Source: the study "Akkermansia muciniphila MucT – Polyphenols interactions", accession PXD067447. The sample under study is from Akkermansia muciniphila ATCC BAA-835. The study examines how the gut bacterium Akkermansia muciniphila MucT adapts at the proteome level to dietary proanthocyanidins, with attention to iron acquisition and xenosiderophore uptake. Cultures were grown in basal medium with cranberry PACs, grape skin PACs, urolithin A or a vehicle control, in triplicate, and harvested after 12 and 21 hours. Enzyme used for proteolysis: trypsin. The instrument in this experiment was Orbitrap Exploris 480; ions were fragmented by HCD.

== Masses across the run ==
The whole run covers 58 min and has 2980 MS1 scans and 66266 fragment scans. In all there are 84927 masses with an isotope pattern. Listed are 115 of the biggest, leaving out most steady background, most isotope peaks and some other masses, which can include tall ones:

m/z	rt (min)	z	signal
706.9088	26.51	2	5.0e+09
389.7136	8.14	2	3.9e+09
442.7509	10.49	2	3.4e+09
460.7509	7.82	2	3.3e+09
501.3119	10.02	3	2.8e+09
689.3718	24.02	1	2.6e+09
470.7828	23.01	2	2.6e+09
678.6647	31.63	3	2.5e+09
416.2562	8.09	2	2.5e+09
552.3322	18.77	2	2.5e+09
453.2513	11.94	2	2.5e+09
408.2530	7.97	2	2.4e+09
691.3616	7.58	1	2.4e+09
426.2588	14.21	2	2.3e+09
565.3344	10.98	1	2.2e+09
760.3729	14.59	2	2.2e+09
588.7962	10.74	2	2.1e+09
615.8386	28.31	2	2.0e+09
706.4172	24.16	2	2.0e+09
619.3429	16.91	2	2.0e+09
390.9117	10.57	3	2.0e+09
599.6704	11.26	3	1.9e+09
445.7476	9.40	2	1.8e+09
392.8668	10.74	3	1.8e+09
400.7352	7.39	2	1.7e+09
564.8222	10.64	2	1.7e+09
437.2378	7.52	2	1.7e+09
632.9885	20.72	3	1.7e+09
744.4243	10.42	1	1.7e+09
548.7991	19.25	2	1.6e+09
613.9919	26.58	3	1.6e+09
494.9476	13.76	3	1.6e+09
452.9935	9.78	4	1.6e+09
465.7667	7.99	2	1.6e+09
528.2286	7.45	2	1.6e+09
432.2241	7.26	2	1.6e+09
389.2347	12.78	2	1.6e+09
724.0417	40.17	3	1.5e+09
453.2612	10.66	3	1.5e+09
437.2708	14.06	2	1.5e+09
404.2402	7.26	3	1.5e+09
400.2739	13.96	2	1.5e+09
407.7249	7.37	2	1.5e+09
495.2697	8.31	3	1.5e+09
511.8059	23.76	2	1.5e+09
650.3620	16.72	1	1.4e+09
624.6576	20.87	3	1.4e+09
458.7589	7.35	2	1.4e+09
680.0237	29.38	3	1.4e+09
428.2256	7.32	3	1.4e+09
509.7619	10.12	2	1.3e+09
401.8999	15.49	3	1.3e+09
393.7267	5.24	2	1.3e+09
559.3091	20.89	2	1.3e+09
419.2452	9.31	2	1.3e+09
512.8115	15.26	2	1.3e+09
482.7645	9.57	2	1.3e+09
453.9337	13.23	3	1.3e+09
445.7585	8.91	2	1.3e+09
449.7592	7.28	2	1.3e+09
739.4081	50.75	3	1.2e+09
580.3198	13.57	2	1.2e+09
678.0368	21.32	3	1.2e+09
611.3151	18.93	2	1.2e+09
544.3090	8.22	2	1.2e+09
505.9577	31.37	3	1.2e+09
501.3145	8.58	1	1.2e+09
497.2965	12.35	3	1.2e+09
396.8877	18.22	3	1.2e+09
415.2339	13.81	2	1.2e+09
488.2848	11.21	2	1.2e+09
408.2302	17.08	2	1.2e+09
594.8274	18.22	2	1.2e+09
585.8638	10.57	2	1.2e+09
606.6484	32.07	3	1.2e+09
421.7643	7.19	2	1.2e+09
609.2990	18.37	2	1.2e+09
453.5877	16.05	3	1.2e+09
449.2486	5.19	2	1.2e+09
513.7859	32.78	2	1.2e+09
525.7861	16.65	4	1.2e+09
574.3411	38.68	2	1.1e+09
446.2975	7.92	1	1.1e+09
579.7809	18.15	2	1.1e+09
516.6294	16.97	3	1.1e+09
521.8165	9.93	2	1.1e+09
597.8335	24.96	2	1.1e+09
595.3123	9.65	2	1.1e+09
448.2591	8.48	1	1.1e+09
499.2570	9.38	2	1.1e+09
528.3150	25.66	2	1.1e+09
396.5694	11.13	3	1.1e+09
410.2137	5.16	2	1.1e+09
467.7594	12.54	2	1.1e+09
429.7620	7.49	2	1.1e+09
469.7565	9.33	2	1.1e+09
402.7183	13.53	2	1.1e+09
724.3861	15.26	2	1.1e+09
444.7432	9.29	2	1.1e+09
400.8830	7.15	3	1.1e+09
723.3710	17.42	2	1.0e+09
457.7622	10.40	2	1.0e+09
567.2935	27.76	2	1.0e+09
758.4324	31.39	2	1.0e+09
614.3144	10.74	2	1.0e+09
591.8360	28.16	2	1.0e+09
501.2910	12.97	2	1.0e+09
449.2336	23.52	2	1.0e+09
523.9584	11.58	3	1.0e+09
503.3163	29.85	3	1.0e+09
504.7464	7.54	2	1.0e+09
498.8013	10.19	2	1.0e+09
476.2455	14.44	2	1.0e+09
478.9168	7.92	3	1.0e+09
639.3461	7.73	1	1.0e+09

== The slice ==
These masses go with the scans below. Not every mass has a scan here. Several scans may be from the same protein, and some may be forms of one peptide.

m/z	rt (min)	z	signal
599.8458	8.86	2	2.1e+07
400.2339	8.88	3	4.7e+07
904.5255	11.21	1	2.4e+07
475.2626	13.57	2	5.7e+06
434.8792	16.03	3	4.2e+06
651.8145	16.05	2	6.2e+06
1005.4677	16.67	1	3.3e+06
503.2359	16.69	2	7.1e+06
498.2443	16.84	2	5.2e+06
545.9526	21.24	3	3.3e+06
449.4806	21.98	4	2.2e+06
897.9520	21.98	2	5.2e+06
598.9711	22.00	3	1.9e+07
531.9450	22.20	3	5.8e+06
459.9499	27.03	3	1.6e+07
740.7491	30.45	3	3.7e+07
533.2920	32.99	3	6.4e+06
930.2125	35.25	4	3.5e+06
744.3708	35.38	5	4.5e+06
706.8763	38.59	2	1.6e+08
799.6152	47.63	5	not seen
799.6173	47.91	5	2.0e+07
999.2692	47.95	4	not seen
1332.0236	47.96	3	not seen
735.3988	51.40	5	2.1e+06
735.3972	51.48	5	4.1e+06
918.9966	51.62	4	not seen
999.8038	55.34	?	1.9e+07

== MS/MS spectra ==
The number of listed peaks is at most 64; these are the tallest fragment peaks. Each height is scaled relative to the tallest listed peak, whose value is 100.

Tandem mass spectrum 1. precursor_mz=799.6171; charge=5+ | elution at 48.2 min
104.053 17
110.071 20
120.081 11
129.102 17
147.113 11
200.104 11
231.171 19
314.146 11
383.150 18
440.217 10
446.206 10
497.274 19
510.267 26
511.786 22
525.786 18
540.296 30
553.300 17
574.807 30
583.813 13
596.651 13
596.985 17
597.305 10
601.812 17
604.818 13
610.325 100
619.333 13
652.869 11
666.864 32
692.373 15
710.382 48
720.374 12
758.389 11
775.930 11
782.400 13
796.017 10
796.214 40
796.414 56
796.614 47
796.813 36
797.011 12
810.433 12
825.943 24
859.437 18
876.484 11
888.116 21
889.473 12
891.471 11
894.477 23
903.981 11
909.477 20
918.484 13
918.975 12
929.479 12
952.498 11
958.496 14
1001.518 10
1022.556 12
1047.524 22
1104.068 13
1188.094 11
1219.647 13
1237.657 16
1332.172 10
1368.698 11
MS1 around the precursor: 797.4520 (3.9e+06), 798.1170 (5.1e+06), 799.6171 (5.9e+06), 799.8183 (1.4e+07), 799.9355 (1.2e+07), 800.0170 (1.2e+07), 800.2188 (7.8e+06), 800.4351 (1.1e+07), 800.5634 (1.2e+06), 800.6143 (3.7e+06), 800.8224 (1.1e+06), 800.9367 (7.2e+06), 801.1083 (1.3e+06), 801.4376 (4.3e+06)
Call: MNHPRKDLLNISSLTDEEIHTLLDSAGPMKELFTK, very high, 99%
Assignments: y1 +K (147.113), y8^2 (497.274), y9^2 +G (525.786), y11^2 +SA (604.818), y15^2 (825.943), y16^2 +H (894.477), y16^3 (596.651), y19^3 +EEI (720.374), y21^2 +TD (1188.094), y24^3 +SSL (888.116), y27^3 +LNI (1001.518), b3 +MNH (383.150), b7^2 (440.217), b9^2 +LL (553.300), b10 +N (1219.647), b10^2 (610.325), b11^2 +I (666.864), b12^2 +S (710.382), b14^2 +SL (810.433), b16^2 +TD (918.484), b18^2 +EE (1047.524), b19^2 +I (1104.068), b24^3 (929.479), b25^3 +S (958.496), y1-H2O (129.102), b10-NH3^2 (601.812), b16-H2O^2 (909.477), precursor-H2O^5 (796.017), precursor-NH3^5 (796.214), imm(M) (104.053), imm(H) (110.071), imm(F) (120.081), y16^3 isotope (596.985), precursor-NH3^5 isotope (796.414), precursor-NH3^5 2nd isotope (796.614), precursor-NH3^5 3rd isotope (796.813)
Probably mixed in: QANPVSIAQLGSAMVL (2+, m/z 799.94): b2 (200.104), y2 (231.171), b3 (314.146), b5 (510.267), b13 (1237.657), b14 (1368.698)

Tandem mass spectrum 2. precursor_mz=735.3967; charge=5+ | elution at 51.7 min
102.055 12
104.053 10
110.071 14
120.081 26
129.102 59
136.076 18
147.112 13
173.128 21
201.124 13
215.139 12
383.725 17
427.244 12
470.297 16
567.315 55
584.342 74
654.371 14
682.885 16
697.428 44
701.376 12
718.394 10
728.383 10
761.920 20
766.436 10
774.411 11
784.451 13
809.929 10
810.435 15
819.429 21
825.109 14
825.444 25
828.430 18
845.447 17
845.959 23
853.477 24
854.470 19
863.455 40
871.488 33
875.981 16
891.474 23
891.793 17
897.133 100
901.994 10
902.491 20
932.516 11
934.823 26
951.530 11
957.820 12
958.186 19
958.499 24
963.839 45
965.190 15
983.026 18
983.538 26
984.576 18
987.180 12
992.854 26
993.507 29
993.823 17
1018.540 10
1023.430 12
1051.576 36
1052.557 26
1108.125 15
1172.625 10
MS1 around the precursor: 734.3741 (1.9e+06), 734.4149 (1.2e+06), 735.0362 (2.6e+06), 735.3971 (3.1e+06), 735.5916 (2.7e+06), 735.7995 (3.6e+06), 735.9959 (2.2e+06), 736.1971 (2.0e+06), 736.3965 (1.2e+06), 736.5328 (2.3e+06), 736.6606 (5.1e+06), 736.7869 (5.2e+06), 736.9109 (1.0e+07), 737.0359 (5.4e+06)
Call: KDLLNISSLTDEEIHTLLDSAGPMKELFTKSVK, very high, 99%
Assignments: y1 +K (147.112), y11^2 (654.371), y12^2 +G (682.885), y13^2 +A (718.394), y14^2 +S (761.920), y15^2 +D (819.429), y16^2 +L (875.981), y17^2 +L (932.516), y18^2 +T (983.026), y19^2 +H (1051.576), y19^3 (701.376), y20^2 +I (1108.125), y21^2 +E (1172.625), y22^3 +E (825.109), y23^3 +D (863.455), y24^3 +T (897.133), y25^3 +L (934.823), y26^3 +S (963.839), y27^3 +S (992.854), b4 (470.297), b5 +N (584.342), b6 +I (697.428), b7 +S (784.451), b8 +S (871.488), b9 +L (984.576), b18^2 (1018.540), y1-H2O (129.102), y15-H2O^2 (810.435), b5-NH3 (567.315), b7-H2O (766.436), b7-H2O^2 (383.725), b8-H2O (853.477), b8-NH3 (854.470), b8-H2O^2 (427.244), internal IS-CO (173.128), internal IS (201.124), internal LT (215.139), imm(E) (102.055), imm(M) (104.053), imm(H) (110.071), imm(F) (120.081), y22^3 isotope (825.444)

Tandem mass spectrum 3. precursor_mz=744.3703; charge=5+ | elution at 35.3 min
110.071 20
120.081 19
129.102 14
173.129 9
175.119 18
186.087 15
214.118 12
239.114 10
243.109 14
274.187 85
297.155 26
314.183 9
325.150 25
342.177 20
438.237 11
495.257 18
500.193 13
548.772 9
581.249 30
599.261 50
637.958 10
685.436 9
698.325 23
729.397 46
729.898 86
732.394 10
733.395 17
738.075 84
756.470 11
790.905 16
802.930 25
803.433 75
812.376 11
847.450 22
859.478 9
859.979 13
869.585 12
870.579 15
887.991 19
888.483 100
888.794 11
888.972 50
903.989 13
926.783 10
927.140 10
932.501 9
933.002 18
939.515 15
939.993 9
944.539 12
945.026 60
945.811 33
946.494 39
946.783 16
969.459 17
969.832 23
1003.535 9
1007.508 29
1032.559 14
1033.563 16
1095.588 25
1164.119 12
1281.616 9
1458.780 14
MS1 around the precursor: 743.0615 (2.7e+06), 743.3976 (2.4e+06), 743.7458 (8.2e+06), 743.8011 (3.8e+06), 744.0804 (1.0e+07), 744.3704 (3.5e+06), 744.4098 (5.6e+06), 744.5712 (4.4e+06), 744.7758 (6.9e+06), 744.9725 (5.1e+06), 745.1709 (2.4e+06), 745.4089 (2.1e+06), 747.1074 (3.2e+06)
Call: HTCASVVNAGDGAHAHPSQALLDSFTIREVFPDVR, very high, 99%
Assignments: y1 +R (175.119), y2 +V (274.187), y6 (732.394), y12^2 (733.395), y13^2 +D (790.905), y14^2 +L (847.450), y15^2 +L (903.989), y16^2 +A (939.515), y17^2 +Q (1003.535), y19^2 +PS (1095.588), y20^2 +H (1164.119), y26^3 (945.811), y28^3 +NA (1007.508), b2 +HT (239.114), b5 +CAS (500.193), b6 +V (599.261), b7 +V (698.325), b8 +N (812.376), b20^3 (637.958), b6-H2O (581.249), internal NAG (243.109), internal VNAG (342.177), imm(H) (110.071), imm(F) (120.081)

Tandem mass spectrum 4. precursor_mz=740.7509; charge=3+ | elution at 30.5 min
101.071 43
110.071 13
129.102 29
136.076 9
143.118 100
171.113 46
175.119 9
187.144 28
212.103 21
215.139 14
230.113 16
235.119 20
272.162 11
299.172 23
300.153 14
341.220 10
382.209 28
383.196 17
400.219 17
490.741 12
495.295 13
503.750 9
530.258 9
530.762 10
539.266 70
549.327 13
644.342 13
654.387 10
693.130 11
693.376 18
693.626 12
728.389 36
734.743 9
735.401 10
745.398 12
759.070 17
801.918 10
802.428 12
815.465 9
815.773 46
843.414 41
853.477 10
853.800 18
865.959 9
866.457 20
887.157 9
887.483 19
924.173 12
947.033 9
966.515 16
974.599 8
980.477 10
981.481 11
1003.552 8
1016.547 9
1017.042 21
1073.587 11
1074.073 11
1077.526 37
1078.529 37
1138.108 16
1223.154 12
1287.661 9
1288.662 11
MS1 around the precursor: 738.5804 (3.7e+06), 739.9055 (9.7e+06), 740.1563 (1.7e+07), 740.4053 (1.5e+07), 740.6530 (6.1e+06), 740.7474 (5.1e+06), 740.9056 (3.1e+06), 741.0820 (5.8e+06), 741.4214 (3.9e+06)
Call: not identified

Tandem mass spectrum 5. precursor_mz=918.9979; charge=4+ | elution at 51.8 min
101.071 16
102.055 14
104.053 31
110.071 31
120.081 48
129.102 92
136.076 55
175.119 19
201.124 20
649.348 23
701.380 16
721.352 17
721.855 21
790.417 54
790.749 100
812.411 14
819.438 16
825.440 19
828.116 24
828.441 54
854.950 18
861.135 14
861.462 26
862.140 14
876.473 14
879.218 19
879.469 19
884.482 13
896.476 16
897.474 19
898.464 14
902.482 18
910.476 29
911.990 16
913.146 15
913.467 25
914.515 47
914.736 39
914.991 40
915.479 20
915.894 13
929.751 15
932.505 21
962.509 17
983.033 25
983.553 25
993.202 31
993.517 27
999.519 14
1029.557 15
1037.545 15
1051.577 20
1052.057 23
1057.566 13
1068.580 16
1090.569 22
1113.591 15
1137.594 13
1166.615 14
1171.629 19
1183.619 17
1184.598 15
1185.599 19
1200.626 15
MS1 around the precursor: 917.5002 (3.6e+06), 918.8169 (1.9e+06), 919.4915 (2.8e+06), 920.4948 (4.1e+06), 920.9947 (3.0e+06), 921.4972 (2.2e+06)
The same neutral mass as scan 2, at another charge and at about the same time. Shared peaks include that scan's y15^2, y17^2, y18^2, y19^2 and y19^3.
Call: KDLLNISSLTDEEIHTLLDSAGPMKELFTKSVK, low, 60%; or other, low, 40%
Assignments: y15^2 (819.438), y17^2 +LL (932.505), y18^2 +T (983.033), y19^2 +H (1051.577), y19^3 (701.380), b11 (1200.626), b15^2 (854.950), b22^2 (1183.619), y1-H2O (129.102), b10-NH3 (1068.580), b13-NH3^2 (721.352), b16-H2O^2 (896.476), precursor-NH3^4 (914.736), imm(E) (102.055), imm(M) (104.053), imm(H) (110.071), imm(F) (120.081), b13-NH3^2 isotope (721.855), precursor-NH3^4 isotope (914.991)

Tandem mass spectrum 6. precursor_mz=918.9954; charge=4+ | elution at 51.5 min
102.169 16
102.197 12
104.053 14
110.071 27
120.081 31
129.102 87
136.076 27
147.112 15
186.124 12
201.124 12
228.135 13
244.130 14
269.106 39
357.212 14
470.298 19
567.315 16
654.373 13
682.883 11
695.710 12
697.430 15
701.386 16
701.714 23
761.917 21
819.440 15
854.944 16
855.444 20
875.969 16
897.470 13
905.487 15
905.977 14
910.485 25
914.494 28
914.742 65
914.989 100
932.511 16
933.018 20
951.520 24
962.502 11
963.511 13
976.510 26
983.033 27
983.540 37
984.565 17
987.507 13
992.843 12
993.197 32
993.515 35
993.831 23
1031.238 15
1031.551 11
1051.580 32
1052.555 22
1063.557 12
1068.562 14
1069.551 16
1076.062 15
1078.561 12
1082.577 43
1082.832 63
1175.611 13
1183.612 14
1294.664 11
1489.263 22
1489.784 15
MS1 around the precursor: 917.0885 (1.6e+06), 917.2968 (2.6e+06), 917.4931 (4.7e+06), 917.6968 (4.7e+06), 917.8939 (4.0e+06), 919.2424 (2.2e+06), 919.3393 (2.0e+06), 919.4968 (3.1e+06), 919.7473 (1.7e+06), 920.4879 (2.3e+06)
Same neutral mass as scan 2, in a different charge state and at about the same time. Recurring here: scan 2's y14^2, y15^2, y16^2, y17^2, y18^2, y19^2, y19^3 and y27^3.
Call: KDLLNISSLTDEEIHTLLDSAGPMKELFTKSVK, high, 90%
Assignments: y1 +K (147.112), y11^2 (654.373), y12^2 +G (682.883), y14^2 +SA (761.917), y15^2 +D (819.440), y16^2 +L (875.969), y17^2 +L (932.511), y18^2 +T (983.033), y19^2 +H (1051.580), y19^3 (701.386), y23^2 (1294.664), y27^3 (992.843), y29^3 +NI (1068.562), b2 +KD (244.130), b3 +L (357.212), b4 +L (470.298), b6 +NI (697.430), b9 +SSL (984.565), b15^2 (854.944), b19^2 (1076.062), b22^2 +SAG (1183.612), y1-H2O (129.102), b5-NH3 (567.315), precursor-H2O^4 (914.494), precursor-NH3^4 (914.742), imm(M) (104.053), imm(H) (110.071), imm(F) (120.081), b15^2 isotope (855.444), precursor-NH3^4 isotope (914.989), y17^2 isotope (933.018), y18^2 isotope (983.540)

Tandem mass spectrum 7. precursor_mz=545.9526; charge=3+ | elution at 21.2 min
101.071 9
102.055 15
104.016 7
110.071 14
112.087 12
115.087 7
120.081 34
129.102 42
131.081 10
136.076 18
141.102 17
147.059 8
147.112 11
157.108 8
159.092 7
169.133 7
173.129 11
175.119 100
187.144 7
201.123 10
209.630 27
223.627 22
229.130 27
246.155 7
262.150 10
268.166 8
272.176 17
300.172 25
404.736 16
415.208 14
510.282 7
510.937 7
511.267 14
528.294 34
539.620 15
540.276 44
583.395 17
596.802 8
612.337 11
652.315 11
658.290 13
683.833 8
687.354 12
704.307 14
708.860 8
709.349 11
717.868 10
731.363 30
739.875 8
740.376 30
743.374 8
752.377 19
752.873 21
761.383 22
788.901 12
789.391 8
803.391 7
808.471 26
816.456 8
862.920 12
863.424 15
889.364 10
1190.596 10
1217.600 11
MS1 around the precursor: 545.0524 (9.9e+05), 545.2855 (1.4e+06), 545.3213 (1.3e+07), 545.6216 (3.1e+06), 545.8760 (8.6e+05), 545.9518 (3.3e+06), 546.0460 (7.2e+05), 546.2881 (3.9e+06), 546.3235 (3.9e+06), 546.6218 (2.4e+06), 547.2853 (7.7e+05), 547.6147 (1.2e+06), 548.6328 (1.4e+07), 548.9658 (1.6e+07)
Call: RLITVFGC[+71.0371]GGDRDR, low, 40%; or other, low, 60%
Assignments: y1 +R (175.119), y3^2 +RD (223.627), y12^2 (683.833), y13^2 +L (740.376), b5 (583.395), b11 (1190.596), b13^2 +RD (731.363), y1-H2O (157.108), y6-NH3 (658.290), y8-NH3 (889.364), precursor-NH3^3 (540.276), imm(R-NH3) (112.087), imm(F) (120.081)

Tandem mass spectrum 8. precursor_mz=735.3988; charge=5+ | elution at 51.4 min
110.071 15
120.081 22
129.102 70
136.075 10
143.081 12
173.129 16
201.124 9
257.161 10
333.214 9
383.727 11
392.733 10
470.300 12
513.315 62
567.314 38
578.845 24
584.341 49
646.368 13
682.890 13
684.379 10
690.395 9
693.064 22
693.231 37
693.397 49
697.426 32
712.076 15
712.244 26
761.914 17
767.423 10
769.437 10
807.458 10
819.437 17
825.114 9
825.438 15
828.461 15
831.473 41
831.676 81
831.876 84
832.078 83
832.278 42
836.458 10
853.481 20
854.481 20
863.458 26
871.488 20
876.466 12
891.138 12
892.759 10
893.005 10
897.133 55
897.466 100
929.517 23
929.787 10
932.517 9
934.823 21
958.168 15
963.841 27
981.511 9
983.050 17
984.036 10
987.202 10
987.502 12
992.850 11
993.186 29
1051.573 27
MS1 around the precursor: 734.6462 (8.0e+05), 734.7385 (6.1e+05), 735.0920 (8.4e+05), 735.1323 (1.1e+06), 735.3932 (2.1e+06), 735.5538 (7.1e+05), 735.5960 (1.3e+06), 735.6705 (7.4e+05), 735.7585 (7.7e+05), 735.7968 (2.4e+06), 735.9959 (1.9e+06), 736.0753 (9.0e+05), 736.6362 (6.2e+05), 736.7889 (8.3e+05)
The same neutral mass as scan 6, in a different charge state and at about the same time. Recurring here: scan 6's b6, y12^2, y14^2, y15^2, y17^2, y18^2, y19^2 and y27^3.
Call: KDLLNISSLTDEEIHTLLDSAGPMKELFTKSVK, high, 90%
Assignments: y3 +SVK (333.214), y12^2 (682.890), y14^2 +SA (761.914), y15^2 +D (819.437), y17^2 +LL (932.517), y18^2 +T (983.050), y19^2 +H (1051.573), y22^3 +EEI (825.114), y23^3 +D (863.458), y24^3 +T (897.133), y25^3 +L (934.823), y26^3 +S (963.841), y27^3 +S (992.850), b4 (470.300), b5 +N (584.341), b6 +I (697.426), b7^2 +S (392.733), b8 +S (871.488), y1-H2O (129.102), b5-NH3 (567.314), b7-NH3 (767.423), b7-H2O^2 (383.727), b8-H2O (853.481), imm(H) (110.071), imm(F) (120.081), b8-H2O isotope (854.481), y24^3 isotope (897.466), y27^3 isotope (993.186)

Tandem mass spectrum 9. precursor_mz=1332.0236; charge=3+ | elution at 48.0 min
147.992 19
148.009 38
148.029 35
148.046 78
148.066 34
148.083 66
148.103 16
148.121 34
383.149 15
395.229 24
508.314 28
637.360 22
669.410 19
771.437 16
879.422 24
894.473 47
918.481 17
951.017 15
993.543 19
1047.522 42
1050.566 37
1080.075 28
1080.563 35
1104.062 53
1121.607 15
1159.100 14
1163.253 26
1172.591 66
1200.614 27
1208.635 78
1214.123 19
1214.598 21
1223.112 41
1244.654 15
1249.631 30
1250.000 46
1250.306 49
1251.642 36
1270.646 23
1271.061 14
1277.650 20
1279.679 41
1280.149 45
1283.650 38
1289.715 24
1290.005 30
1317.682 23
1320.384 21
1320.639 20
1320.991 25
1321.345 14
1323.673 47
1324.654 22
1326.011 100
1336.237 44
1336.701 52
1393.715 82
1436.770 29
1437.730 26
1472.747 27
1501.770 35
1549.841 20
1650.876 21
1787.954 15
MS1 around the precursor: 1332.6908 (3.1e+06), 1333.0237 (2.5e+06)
Same neutral mass as scan 1, at another charge and at about the same time. The peaks in common include that scan's b3, b16^2, b18^2, b19^2 and y16^2.
Call: MNHPRKDLLNISSLTDEEIHTLLDSAGPMKELFTK, very high, 99%
Assignments: y3 +FTK (395.229), y4 +L (508.314), y5 +E (637.360), y8 +PMK (993.543), y9 +G (1050.566), y10 +A (1121.607), y11 +S (1208.635), y12 +D (1323.673), y13 +L (1436.770), y14 +L (1549.841), y15 +T (1650.876), y16 +H (1787.954), y16^2 (894.473), y17^2 +I (951.017), y19^2 +EE (1080.075), y22^2 +LTD (1244.654), y27^2 (1501.770), b3 +MNH (383.149), b7 (879.422), b16^2 (918.481), b18^2 +EE (1047.522), b19^2 +I (1104.062), b20^2 +H (1172.591), b21^2 +T (1223.112), b22^2 +L (1279.679), b24^2 +LD (1393.715), b26^2 +SA (1472.747), b21-H2O^2 (1214.123), b21-NH3^2 (1214.598), b22-H2O^2 (1270.646), precursor-H2O^3 (1326.011)

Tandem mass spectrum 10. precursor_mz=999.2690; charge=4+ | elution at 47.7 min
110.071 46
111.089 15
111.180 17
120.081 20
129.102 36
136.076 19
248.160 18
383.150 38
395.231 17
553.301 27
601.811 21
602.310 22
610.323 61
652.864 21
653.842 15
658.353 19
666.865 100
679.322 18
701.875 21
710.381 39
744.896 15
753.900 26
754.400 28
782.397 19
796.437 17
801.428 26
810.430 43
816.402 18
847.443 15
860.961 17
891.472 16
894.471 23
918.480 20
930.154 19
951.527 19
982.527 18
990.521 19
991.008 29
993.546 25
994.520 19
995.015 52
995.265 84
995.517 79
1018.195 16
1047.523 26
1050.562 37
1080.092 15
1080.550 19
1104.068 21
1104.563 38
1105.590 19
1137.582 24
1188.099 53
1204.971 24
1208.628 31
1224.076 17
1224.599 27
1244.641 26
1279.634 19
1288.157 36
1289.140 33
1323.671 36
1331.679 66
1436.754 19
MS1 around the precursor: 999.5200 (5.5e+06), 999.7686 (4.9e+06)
The same neutral mass as scan 9, at another charge and at about the same time. Shared peaks include scan 9's y3, y8, y9, y11, y12, y13, y16^2 and y22^2.
Call: MNHPRKDLLNISSLTDEEIHTLLDSAGPMKELFTK, very high, 99%
Assignments: y2 +TK (248.160), y3 +F (395.231), y8 (993.546), y9 +G (1050.562), y11 +SA (1208.628), y12 +D (1323.671), y13 +L (1436.754), y16^2 +HTL (894.471), y20^2 (1137.582), y21^2 +T (1188.099), y22^2 +L (1244.641), y23^2 +S (1288.157), y24^2 +S (1331.679), b3 +MNH (383.150), b9 (1105.590), b9^2 (553.301), b10^2 +N (610.323), b11^2 +I (666.865), b12^2 +S (710.381), b13^2 +S (753.900), b14^2 +L (810.430), b15^2 +T (860.961), b16^2 +D (918.480), b18^2 +EE (1047.523), b19^2 +I (1104.068), b22^2 +HTL (1279.634), y1-H2O (129.102), y10-NH3 (1104.563), b10-NH3^2 (601.811), b11-NH3^2 (658.353), b12-NH3^2 (701.875), b13-H2O^2 (744.896), b14-H2O^2 (801.428), precursor-NH3^4 (995.015), imm(H) (110.071), imm(F) (120.081), b10-NH3^2 isotope (602.310), b13^2 isotope (754.400), precursor-NH3^4 isotope (995.265), precursor-NH3^4 2nd isotope (995.517)

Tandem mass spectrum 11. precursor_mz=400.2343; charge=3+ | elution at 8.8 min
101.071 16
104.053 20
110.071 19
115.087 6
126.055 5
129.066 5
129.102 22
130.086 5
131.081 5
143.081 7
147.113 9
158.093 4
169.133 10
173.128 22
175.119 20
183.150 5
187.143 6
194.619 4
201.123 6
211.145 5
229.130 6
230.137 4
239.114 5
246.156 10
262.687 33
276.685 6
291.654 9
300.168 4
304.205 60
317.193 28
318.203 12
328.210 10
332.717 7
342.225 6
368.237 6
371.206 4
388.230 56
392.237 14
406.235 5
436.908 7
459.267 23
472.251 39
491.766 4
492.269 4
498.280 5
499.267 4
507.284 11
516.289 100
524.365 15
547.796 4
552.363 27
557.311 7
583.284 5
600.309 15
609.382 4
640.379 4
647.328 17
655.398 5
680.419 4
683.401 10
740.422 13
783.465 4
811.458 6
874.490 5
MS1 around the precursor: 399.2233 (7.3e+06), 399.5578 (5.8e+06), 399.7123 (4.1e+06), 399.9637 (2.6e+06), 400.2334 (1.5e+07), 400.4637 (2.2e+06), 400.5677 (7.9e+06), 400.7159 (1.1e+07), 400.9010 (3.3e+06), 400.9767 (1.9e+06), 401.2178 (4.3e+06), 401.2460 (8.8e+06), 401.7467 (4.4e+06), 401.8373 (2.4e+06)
Call: GKRPLMGAAAAR, very high, 99%
Assignments: y1 +R (175.119), y2 +A (246.156), y3 +A (317.193), y4 +A (388.230), y4^2 (194.619), y5 +A (459.267), y5^2 (230.137), y6 +G (516.289), y7 +M (647.328), y10^2 +RPL (507.284), b3 +GKR (342.225), b5 +PL (552.363), b5^2 (276.685), b6 +M (683.401), b7 +G (740.422), b8 +A (811.458), b8^2 (406.235), y1-NH3 (158.093), y2-NH3 (229.130), y3-NH3 (300.168), y4-NH3 (371.206), y6-NH3 (499.267), a5 (524.365), a8 (783.465), internal GA-CO (101.071), internal AA-CO (115.087), internal GA (129.066), internal AA (143.081), internal PL-CO (183.150), internal PL (211.145), imm(M) (104.053)

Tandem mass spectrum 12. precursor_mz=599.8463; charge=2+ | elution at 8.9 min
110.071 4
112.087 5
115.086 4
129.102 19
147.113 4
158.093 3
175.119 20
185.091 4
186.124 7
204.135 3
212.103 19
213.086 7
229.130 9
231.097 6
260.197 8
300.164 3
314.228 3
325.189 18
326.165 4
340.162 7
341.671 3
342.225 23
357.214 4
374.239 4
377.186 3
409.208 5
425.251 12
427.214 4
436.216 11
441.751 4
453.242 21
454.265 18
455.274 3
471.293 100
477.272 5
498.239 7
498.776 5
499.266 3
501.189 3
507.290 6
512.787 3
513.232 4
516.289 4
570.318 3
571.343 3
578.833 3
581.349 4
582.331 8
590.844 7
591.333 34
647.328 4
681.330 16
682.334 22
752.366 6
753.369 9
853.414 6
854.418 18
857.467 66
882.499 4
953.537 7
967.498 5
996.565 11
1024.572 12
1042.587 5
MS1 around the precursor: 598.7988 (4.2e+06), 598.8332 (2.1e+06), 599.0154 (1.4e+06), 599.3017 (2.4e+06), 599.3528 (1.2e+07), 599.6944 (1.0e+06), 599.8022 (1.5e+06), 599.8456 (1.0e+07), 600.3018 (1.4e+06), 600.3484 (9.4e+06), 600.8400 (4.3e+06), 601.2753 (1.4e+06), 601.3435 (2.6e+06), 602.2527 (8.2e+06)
The same neutral mass as scan 11, at another charge and at about the same time. Shared peaks include that scan's b3, y1, y6, y7 and y10^2.
Call: GKRPLMGAAAAR, very high, 99%
Assignments: y1 +R (175.119), y6 (516.289), y7 +M (647.328), y9 +PL (857.467), y10^2 +R (507.290), b2 +GK (186.124), b3 +R (342.225), b9 (882.499), b9^2 (441.751), b10 +A (953.537), b10^2 (477.272), b11 +A (1024.572), b11^2 (512.787), y1-NH3 (158.093), y2-NH3 (229.130), y3-NH3 (300.164), y6-NH3 (499.266), y10-NH3^2 (498.776), a3 (314.228), precursor-H2O^2 (590.844), precursor-NH3^2 (591.333), imm(R-NH3) (112.087)

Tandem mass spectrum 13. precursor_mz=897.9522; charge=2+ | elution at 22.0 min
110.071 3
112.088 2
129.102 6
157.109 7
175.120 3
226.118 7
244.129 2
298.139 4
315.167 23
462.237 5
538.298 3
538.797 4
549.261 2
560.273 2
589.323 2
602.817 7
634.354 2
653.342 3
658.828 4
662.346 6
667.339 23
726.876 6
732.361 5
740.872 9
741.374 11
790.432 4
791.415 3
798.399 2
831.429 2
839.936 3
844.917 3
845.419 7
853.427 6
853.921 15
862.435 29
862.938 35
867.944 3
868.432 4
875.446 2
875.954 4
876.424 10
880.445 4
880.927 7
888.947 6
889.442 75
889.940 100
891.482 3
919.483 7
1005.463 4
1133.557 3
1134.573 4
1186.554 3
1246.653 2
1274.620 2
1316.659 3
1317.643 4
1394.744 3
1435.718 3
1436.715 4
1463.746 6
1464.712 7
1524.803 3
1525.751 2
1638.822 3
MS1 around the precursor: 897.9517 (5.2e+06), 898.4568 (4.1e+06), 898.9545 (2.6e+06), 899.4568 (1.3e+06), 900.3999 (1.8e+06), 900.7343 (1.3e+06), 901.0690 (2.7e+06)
Call: RNMFIKEREEFPQA, very high, 99%
Assignments: y3 +PQA (315.167), y4 +F (462.237), y7 +REE (876.424), y8 +E (1005.463), y9 +K (1133.557), y10 +I (1246.653), b4 (549.261), b5 +I (662.346), b6 +K (790.432), b7 +E (919.483), b8^2 +R (538.298), b9^2 +E (602.817), b10^2 +E (667.339), b11^2 +F (740.872), b13^2 +PQ (853.427), y3-NH3 (298.139), b10-NH3 (1316.659), b10-NH3^2 (658.828), b11-NH3^2 (732.361), b13-NH3^2 (844.917), a5 (634.354), precursor-H2O^2 (888.947), precursor-NH3^2 (889.442), internal PQ (226.118), imm(R-NH3) (112.088), b8^2 isotope (538.797), b11^2 isotope (741.374), precursor-NH3^2 isotope (889.940)

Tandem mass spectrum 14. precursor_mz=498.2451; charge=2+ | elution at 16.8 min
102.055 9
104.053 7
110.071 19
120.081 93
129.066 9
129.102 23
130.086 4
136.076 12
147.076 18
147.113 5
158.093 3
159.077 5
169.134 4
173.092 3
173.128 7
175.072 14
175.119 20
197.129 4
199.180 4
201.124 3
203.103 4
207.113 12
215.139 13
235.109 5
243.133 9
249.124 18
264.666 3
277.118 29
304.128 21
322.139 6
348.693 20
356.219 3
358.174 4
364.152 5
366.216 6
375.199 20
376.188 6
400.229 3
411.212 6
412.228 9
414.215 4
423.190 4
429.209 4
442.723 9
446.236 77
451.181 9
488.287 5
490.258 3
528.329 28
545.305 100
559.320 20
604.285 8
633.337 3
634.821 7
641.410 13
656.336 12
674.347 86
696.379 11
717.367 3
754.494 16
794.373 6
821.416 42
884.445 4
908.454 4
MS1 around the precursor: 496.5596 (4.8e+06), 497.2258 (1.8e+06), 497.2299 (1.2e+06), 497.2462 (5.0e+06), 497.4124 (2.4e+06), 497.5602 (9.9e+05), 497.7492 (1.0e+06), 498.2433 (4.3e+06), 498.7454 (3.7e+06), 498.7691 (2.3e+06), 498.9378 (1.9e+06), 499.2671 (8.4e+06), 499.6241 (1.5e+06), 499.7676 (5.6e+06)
Call: SSFEVAAER, very high, 99%
Assignments: y1 +R (175.119), y3 +AE (375.199), y4 +A (446.236), y5 +V (545.305), y6 +E (674.347), y7 +F (821.416), y7^2 (411.212), y8 +S (908.454), b2 +SS (175.072), b3 +F (322.139), b4 +E (451.181), y1-NH3 (158.093), y3-NH3 (358.174), y4-NH3 (429.209), y6-H2O (656.336), b3-H2O (304.128), a2 (147.076), a4 (423.190), internal SF-CO (207.113), internal SF (235.109), internal FE-CO (249.124), internal FE (277.118), internal SFE (364.152), internal FEV (376.188), imm(E) (102.055), imm(F) (120.081)

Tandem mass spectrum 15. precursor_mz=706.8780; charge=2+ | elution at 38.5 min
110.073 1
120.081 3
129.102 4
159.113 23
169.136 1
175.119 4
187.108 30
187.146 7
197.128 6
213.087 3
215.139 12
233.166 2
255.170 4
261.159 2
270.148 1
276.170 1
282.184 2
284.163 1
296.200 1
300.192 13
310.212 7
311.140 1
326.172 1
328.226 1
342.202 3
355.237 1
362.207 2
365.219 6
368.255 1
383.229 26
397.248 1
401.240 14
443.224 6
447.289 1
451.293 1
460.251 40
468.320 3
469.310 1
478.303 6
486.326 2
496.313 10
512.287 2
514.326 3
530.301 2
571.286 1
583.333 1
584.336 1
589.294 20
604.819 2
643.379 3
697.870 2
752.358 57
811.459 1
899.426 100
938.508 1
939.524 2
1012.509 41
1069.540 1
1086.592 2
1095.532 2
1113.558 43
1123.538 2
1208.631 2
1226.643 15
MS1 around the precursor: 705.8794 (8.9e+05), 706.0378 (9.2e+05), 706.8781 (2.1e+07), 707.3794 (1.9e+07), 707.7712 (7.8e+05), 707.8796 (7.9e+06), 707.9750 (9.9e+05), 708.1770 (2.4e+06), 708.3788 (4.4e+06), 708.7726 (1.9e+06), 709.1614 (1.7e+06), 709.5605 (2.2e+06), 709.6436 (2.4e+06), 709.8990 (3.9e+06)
Call: SVLTLFYEPSTR, very high, 99%
Assignments: y1 +R (175.119), y2 +T (276.170), y4 +PS (460.251), y5 +E (589.294), y6 +Y (752.358), y7 +F (899.426), y8 +L (1012.509), y9 +T (1113.558), y10 +L (1226.643), b2 +SV (187.108), b3 +L (300.192), b4 +T (401.240), b5 +L (514.326), y4-NH3 (443.224), y5-H2O (571.286), y10-H2O (1208.631), y10-H2O^2 (604.819), b3-H2O (282.184), b4-H2O (383.229), b5-H2O (496.313), b6-H2O (643.379), a2 (159.113), a5 (486.326), precursor-H2O^2 (697.870), internal LT-CO (187.146), internal LT-H2O (197.128), internal LT (215.139), internal LF-CO (233.166), internal LF (261.159), internal FY (311.140), internal TLF (362.207), imm(F) (120.081)

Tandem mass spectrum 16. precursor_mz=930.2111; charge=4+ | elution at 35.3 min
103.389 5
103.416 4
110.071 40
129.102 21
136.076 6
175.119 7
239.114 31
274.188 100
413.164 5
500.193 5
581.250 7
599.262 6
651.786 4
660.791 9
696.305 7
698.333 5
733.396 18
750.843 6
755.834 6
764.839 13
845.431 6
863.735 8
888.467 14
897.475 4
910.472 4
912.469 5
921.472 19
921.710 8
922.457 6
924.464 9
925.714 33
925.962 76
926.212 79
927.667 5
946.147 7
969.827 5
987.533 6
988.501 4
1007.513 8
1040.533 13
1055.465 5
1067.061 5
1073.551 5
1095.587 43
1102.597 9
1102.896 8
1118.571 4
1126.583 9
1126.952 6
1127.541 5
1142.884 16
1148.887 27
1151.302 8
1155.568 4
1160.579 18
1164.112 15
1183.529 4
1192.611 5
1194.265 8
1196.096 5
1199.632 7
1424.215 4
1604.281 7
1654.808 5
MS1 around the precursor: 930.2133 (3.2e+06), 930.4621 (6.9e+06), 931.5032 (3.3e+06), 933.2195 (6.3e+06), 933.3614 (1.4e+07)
Same neutral mass as scan 3, in a different charge state and at about the same time. The peaks in common include scan 3's b6, b7, y1, y2, y12^2, y19^2, y20^2 and y28^3.
Call: HTCASVVNAGDGAHAHPSQALLDSFTIREVFPDVR, high, 90%
Assignments: y1 +R (175.119), y2 +V (274.188), y12^2 (733.396), y19^2 (1095.587), y20^2 +H (1164.112), y21^2 +A (1199.632), y24^3 +GAH (888.467), y28^3 (1007.513), y29^3 +V (1040.533), y30^3 +V (1073.551), y33^3 +CAS (1160.579), y34^3 +T (1194.265), b2 +HT (239.114), b4 +CA (413.164), b5 +S (500.193), b6 +V (599.262), b7 +V (698.333), b11 (1055.465), b13 +GA (1183.529), b14^2 +H (660.791), b15^2 +A (696.305), b16^2 +H (764.839), b33^3 (1148.887), b6-H2O (581.250), b14-H2O^2 (651.786), b16-H2O^2 (755.834), precursor-H2O^4 (925.714), precursor-NH3^4 (925.962), imm(H) (110.071), precursor-NH3^4 isotope (926.212)

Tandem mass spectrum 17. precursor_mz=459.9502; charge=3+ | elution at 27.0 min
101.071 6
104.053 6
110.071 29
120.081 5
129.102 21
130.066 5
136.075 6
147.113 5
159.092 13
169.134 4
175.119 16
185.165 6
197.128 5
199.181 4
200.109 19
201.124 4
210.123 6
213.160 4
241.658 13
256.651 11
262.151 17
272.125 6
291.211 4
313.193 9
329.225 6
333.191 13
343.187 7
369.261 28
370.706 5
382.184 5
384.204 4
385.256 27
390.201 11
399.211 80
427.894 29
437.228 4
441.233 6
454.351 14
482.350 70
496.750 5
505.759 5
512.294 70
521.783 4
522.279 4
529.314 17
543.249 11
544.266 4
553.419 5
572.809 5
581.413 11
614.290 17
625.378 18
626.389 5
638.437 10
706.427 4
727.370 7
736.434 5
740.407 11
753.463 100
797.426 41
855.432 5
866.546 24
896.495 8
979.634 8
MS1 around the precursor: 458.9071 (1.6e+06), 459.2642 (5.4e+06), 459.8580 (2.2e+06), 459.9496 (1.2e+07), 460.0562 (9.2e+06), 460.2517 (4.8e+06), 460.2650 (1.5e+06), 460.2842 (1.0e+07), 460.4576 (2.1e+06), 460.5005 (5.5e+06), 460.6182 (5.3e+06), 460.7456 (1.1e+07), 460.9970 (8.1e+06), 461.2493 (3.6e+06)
Call: RVLIVGDILHSR, very high, 99%
Assignments: y1 +R (175.119), y2 +S (262.151), y3 +H (399.211), y3^2 (200.109), y4 +L (512.294), y4^2 (256.651), y5 +I (625.378), y5^2 (313.193), y6 +D (740.407), y6^2 (370.706), y7 +G (797.426), y8 +V (896.495), b3 +RVL (369.261), b4 +I (482.350), b5 +V (581.413), b5^2 (291.211), b6 +G (638.437), b7 +D (753.463), b8 +I (866.546), b9 +L (979.634), y3-NH3 (382.184), b2-NH3^2 (120.081), b7-NH3 (736.434), a4 (454.351), a5 (553.419), internal VL-CO (185.165), internal VL (213.160), internal VGD (272.125), imm(H) (110.071)
Probably mixed in: AGREEALQMLEKKDTLPPIR (5+, m/z 459.86): y3 (385.256), b5 (543.249), b6 (614.290), b7 (727.370), b8 (855.432)

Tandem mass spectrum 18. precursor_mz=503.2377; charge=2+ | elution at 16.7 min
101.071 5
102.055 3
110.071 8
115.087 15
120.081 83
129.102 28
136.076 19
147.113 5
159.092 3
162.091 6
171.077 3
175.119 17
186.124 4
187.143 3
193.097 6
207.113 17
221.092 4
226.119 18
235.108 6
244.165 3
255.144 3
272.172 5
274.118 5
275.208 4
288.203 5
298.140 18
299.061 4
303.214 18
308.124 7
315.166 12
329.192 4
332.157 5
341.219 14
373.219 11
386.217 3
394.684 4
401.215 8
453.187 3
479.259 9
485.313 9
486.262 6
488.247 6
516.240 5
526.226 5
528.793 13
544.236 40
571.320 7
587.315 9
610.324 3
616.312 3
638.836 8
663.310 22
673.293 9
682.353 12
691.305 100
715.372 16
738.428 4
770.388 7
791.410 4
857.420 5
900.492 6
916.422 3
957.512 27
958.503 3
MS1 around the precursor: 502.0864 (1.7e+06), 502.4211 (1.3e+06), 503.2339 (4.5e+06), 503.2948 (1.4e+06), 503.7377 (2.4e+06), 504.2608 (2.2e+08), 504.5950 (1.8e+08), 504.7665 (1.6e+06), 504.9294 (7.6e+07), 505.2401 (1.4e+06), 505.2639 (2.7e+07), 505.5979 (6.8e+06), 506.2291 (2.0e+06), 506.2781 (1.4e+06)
Call: EREEFPQA, very high, 98%
Assignments: y3 +PQA (315.166), b4 (544.236), b5 +F (691.305), b6^2 +P (394.684), b7 +Q (916.422), y3-NH3 (298.140), b4-H2O (526.226), b5-H2O (673.293), a1 (102.055), a4 (516.240), a5 (663.310), imm(Q) (101.071), imm(F) (120.081)

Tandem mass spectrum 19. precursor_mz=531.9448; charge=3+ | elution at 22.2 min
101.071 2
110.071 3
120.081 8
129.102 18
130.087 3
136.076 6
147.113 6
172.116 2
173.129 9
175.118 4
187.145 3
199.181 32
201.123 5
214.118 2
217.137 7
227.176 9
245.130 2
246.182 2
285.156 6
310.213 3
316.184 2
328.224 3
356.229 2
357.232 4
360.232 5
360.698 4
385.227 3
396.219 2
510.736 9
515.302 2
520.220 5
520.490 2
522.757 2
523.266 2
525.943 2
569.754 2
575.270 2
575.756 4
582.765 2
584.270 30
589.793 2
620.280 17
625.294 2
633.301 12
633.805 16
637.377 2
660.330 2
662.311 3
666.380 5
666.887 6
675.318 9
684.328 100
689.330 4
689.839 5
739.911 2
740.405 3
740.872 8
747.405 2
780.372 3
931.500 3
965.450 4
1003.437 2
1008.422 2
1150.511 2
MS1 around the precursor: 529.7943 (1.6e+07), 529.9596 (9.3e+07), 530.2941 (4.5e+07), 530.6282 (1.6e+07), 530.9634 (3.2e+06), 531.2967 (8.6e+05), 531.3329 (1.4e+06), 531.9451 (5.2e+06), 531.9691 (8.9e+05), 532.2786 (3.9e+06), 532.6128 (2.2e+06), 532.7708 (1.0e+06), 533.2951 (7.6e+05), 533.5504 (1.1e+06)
Call: LITVFGCGGDRDRGK, very high, 99%
Assignments: y1 +K (147.113), y3 +RG (360.232), y5^2 +RD (316.184), y10^2 (510.736), y11^2 +F (584.270), y12^2 +V (633.805), y13^2 +T (684.328), y14^2 +I (740.872), b2 +LI (227.176), b3 +T (328.224), y1-H2O (129.102), y1-NH3 (130.087), y10-NH3 (1003.437), y11-NH3 (1150.511), y11-H2O^2 (575.270), y11-NH3^2 (575.756), y12-NH3^2 (625.294), y13-H2O^2 (675.318), b3-H2O (310.213), a2 (199.181), precursor-H2O^3 (525.943), internal TV-CO (173.129), internal TV (201.123), imm(F) (120.081)

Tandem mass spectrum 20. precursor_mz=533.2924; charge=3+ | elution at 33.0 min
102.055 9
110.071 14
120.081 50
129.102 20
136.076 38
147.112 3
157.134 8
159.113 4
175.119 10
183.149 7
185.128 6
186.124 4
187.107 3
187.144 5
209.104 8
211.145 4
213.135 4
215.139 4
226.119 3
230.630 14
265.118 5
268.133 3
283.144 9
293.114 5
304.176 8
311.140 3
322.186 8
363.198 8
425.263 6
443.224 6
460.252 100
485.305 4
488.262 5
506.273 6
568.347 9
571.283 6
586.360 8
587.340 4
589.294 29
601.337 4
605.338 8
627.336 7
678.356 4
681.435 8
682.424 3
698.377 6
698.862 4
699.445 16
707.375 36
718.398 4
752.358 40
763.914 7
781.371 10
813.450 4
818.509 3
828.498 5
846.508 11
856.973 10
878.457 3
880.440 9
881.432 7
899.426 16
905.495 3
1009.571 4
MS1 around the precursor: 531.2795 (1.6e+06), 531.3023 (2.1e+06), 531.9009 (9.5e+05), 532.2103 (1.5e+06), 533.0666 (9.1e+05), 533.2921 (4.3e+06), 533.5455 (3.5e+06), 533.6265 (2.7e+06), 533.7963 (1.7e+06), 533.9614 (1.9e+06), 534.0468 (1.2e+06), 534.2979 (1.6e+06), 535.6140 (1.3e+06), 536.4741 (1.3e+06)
Compared with scan 15, this peptide measures about 185.11 Da heavier. Recurring here: that scan's y1, y4, y5, y6 and y7. Shifted by that mass: scan 15's b3 to 485.305 (b5 here), b4 to 586.360 (b6 here), b5 to 699.445 (b7 here).
Call: GKSVLTLFYEPSTR, very high, 98%
Assignments: y1 +R (175.119), y3 +ST (363.198), y4 +P (460.252), y4^2 (230.630), y5 +E (589.294), y6 +Y (752.358), y7 +F (899.426), b2 +GK (186.124), b5 +SVL (485.305), b6 +T (586.360), b7 +L (699.445), b8 +F (846.508), b9 +Y (1009.571), y4-NH3 (443.224), y5-H2O (571.283), b6-H2O (568.347), b7-H2O (681.435), b8-H2O (828.498), a8 (818.509), internal SV-CO (159.113), internal SV (187.107), internal LT-CO (187.144), internal LT (215.139), internal YE-CO (265.118), internal FY-CO (283.144), internal YE (293.114), internal FY (311.140), imm(E) (102.055), imm(F) (120.081), imm(Y) (136.076)

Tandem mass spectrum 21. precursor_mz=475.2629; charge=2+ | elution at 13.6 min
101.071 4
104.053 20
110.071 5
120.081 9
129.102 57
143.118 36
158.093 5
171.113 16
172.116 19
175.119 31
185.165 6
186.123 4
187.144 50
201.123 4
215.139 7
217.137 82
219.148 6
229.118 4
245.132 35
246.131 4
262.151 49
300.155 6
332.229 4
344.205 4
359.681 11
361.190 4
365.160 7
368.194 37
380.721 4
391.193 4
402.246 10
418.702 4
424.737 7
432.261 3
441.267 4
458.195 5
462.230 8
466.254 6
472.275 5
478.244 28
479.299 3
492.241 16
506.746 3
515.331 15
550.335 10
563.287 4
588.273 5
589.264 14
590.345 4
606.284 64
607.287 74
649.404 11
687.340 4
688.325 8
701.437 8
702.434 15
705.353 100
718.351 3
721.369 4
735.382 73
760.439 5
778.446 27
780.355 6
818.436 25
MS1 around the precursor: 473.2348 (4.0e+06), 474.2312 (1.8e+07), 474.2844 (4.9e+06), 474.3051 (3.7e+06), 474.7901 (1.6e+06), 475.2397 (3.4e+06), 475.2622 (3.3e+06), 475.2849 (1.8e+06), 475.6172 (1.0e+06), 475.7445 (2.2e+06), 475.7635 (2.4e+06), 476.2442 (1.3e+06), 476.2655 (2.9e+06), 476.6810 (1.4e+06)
Call: TLKELCSR, low, 50%; or TLKEICSR, low, 50%
Assignments, assuming the first: y1 +R (175.119), y2 +S (262.151), y3 +C (365.160), y4 +L (478.244), y5 +E (607.287), y6 +K (735.382), y6^2 (368.194), y7^2 +L (424.737), b2 +TL (215.139), b4 +KE (472.275), y1-NH3 (158.093), y6-NH3 (718.351), y6-NH3^2 (359.681), a2 (187.144), precursor-H2O^2 (466.254)
Probably mixed in: AVEVAFGKK (2+, m/z 474.78): b2 (171.113), b3 (300.155), y3 (332.229), y4 (479.299), y5 (550.335), y6 (649.404), y7 (778.446)

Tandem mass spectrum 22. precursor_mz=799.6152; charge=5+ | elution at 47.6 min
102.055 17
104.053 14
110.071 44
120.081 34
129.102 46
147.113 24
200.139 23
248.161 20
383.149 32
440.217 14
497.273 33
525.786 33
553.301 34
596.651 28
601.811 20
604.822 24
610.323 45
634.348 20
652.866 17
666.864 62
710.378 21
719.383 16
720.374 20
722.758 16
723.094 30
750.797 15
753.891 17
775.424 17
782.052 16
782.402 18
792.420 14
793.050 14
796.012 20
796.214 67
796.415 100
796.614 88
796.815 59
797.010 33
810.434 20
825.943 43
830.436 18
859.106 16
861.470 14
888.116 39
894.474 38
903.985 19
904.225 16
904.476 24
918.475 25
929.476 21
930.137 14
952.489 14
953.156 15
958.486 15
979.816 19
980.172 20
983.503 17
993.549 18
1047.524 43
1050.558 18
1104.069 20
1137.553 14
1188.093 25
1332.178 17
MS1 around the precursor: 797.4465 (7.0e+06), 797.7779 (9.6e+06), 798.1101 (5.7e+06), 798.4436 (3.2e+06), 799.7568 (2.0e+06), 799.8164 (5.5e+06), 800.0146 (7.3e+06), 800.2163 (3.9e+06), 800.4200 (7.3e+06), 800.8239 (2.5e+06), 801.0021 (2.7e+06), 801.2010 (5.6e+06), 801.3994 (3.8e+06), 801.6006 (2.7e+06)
Same neutral mass as scan 10, in a different charge state and at about the same time. Shared peaks include that scan's b16^2, b18^2, b19^2, y2, y8, y9, y16^2 and y21^2.
Call: MNHPRKDLLNISSLTDEEIHTLLDSAGPMKELFTK, very high, 99%
Assignments: y1 +K (147.113), y2 +T (248.161), y8 (993.549), y8^2 (497.273), y9 +G (1050.558), y9^2 (525.786), y11^2 +SA (604.822), y14^2 +LLD (775.424), y15^2 +T (825.943), y16^2 +H (894.474), y16^3 (596.651), y17^3 +I (634.348), y19^3 +EE (720.374), y21^2 +TD (1188.093), y23^3 +SL (859.106), y24^3 +S (888.116), b3 +MNH (383.149), b7^2 (440.217), b9^2 +LL (553.301), b10^2 +N (610.323), b11^2 +I (666.864), b12^2 +S (710.378), b13^2 +S (753.891), b14^2 +L (810.434), b16^2 +TD (918.475), b18^2 +EE (1047.524), b19^2 +I (1104.069), b24^3 (929.476), b25^3 +S (958.486), y1-H2O (129.102), b10-NH3^2 (601.811), precursor-H2O^5 (796.012), precursor-NH3^5 (796.214), imm(E) (102.055), imm(M) (104.053), imm(H) (110.071), imm(F) (120.081), precursor-NH3^5 isotope (796.415), precursor-NH3^5 2nd isotope (796.614), precursor-NH3^5 3rd isotope (796.815)

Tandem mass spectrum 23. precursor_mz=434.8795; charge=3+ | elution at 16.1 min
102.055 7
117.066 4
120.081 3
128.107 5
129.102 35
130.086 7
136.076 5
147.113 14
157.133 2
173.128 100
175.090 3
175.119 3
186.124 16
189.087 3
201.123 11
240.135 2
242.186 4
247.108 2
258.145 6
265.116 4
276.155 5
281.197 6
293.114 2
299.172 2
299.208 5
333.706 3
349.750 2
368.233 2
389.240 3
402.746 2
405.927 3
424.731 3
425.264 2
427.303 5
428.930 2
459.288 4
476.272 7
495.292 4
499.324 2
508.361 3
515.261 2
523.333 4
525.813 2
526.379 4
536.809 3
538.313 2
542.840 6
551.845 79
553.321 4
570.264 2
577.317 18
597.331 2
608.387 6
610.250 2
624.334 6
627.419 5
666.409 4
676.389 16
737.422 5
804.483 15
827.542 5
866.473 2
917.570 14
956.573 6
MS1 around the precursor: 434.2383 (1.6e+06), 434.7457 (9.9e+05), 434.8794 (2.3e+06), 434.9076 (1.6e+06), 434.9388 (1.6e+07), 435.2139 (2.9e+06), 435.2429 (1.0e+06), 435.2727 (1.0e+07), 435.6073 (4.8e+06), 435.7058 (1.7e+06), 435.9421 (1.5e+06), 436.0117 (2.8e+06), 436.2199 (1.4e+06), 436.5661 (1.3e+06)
Call: GSEYELEYKGK, high, 90%
Assignments: y1 +K (147.113), y4 +YKG (495.292), y5 +E (624.334), y6 +L (737.422), y7 +E (866.473), y8^2 +Y (515.261), y1-H2O (129.102), y1-NH3 (130.086), y2-H2O (186.124), y7-H2O^2 (424.731), a2 (117.066), imm(E) (102.055), imm(Y) (136.076)
Probably mixed in: SIGKLKVTSLEK (3+, m/z 434.94): b2 (201.123), b3 (258.145), y2 (276.155), y3 (389.240), y4 (476.272), b5 (499.324), y5 (577.317), b6 (627.419), y6 (676.389), y7 (804.483), y8 (917.570)

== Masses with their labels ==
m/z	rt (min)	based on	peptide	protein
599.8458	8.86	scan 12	GKRPLMGAAAAR	murE
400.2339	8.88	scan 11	GKRPLMGAAAAR	murE
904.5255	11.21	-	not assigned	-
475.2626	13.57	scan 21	TLKELCSR (I or L uncertain)	murE
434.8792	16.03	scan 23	GSEYELEYKGK	murE
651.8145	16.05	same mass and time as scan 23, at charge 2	GSEYELEYKGK	murE
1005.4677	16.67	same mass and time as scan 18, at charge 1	EREEFPQA	murE
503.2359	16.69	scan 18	EREEFPQA	murE
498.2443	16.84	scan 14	SSFEVAAER	pyrB
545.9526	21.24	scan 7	RLITVFGC[+71.0371]GGDRDR (only a guess)	murE, if the peptide is right
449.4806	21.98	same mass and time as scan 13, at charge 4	RNMFIKEREEFPQA	murE
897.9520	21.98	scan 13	RNMFIKEREEFPQA	murE
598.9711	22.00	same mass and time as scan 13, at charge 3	RNMFIKEREEFPQA	murE
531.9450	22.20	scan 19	LITVFGCGGDRDRGK	murE
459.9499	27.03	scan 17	RVLIVGDILHSR	pyrB
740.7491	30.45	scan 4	not assigned	-
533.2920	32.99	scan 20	GKSVLTLFYEPSTR	pyrB
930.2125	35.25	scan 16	HTCASVVNAGDGAHAHPSQALLDSFTIREVFPDVR	pyrB
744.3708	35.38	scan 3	HTCASVVNAGDGAHAHPSQALLDSFTIREVFPDVR	pyrB
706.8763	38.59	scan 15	SVLTLFYEPSTR	pyrB
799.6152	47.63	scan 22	MNHPRKDLLNISSLTDEEIHTLLDSAGPMKELFTK	pyrB
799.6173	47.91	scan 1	MNHPRKDLLNISSLTDEEIHTLLDSAGPMKELFTK	pyrB
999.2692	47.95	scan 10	MNHPRKDLLNISSLTDEEIHTLLDSAGPMKELFTK	pyrB
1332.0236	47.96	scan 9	MNHPRKDLLNISSLTDEEIHTLLDSAGPMKELFTK	pyrB
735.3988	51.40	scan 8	KDLLNISSLTDEEIHTLLDSAGPMKELFTKSVK	pyrB
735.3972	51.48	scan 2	KDLLNISSLTDEEIHTLLDSAGPMKELFTKSVK	pyrB
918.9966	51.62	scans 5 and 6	KDLLNISSLTDEEIHTLLDSAGPMKELFTKSVK	pyrB
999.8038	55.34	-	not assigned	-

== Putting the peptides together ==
- Scans 1, 2, 3, 6, 8, 9, 10, 14, 15, 16, 17, 20 and 22: 7 peptides of Aspartate carbamoyltransferase catalytic subunit (pyrB, B2ULR3). These scans cover residues 1-38, 45-58, 61-69, 121-155 and 158-169 of its 309 residues. Scan 5 may belong here too.
- Scans 11, 12, 13, 18, 19, 21 and 23: 6 peptides of UDP-N-acetylmuramoyl-L-alanyl-D-glutamate--2,6-diaminopimelate ligase (murE, B2UPL3). These scans cover residues 285-295, 371-378, 380-404 and 488-501 of its 501 residues. Scan 7 may belong here too.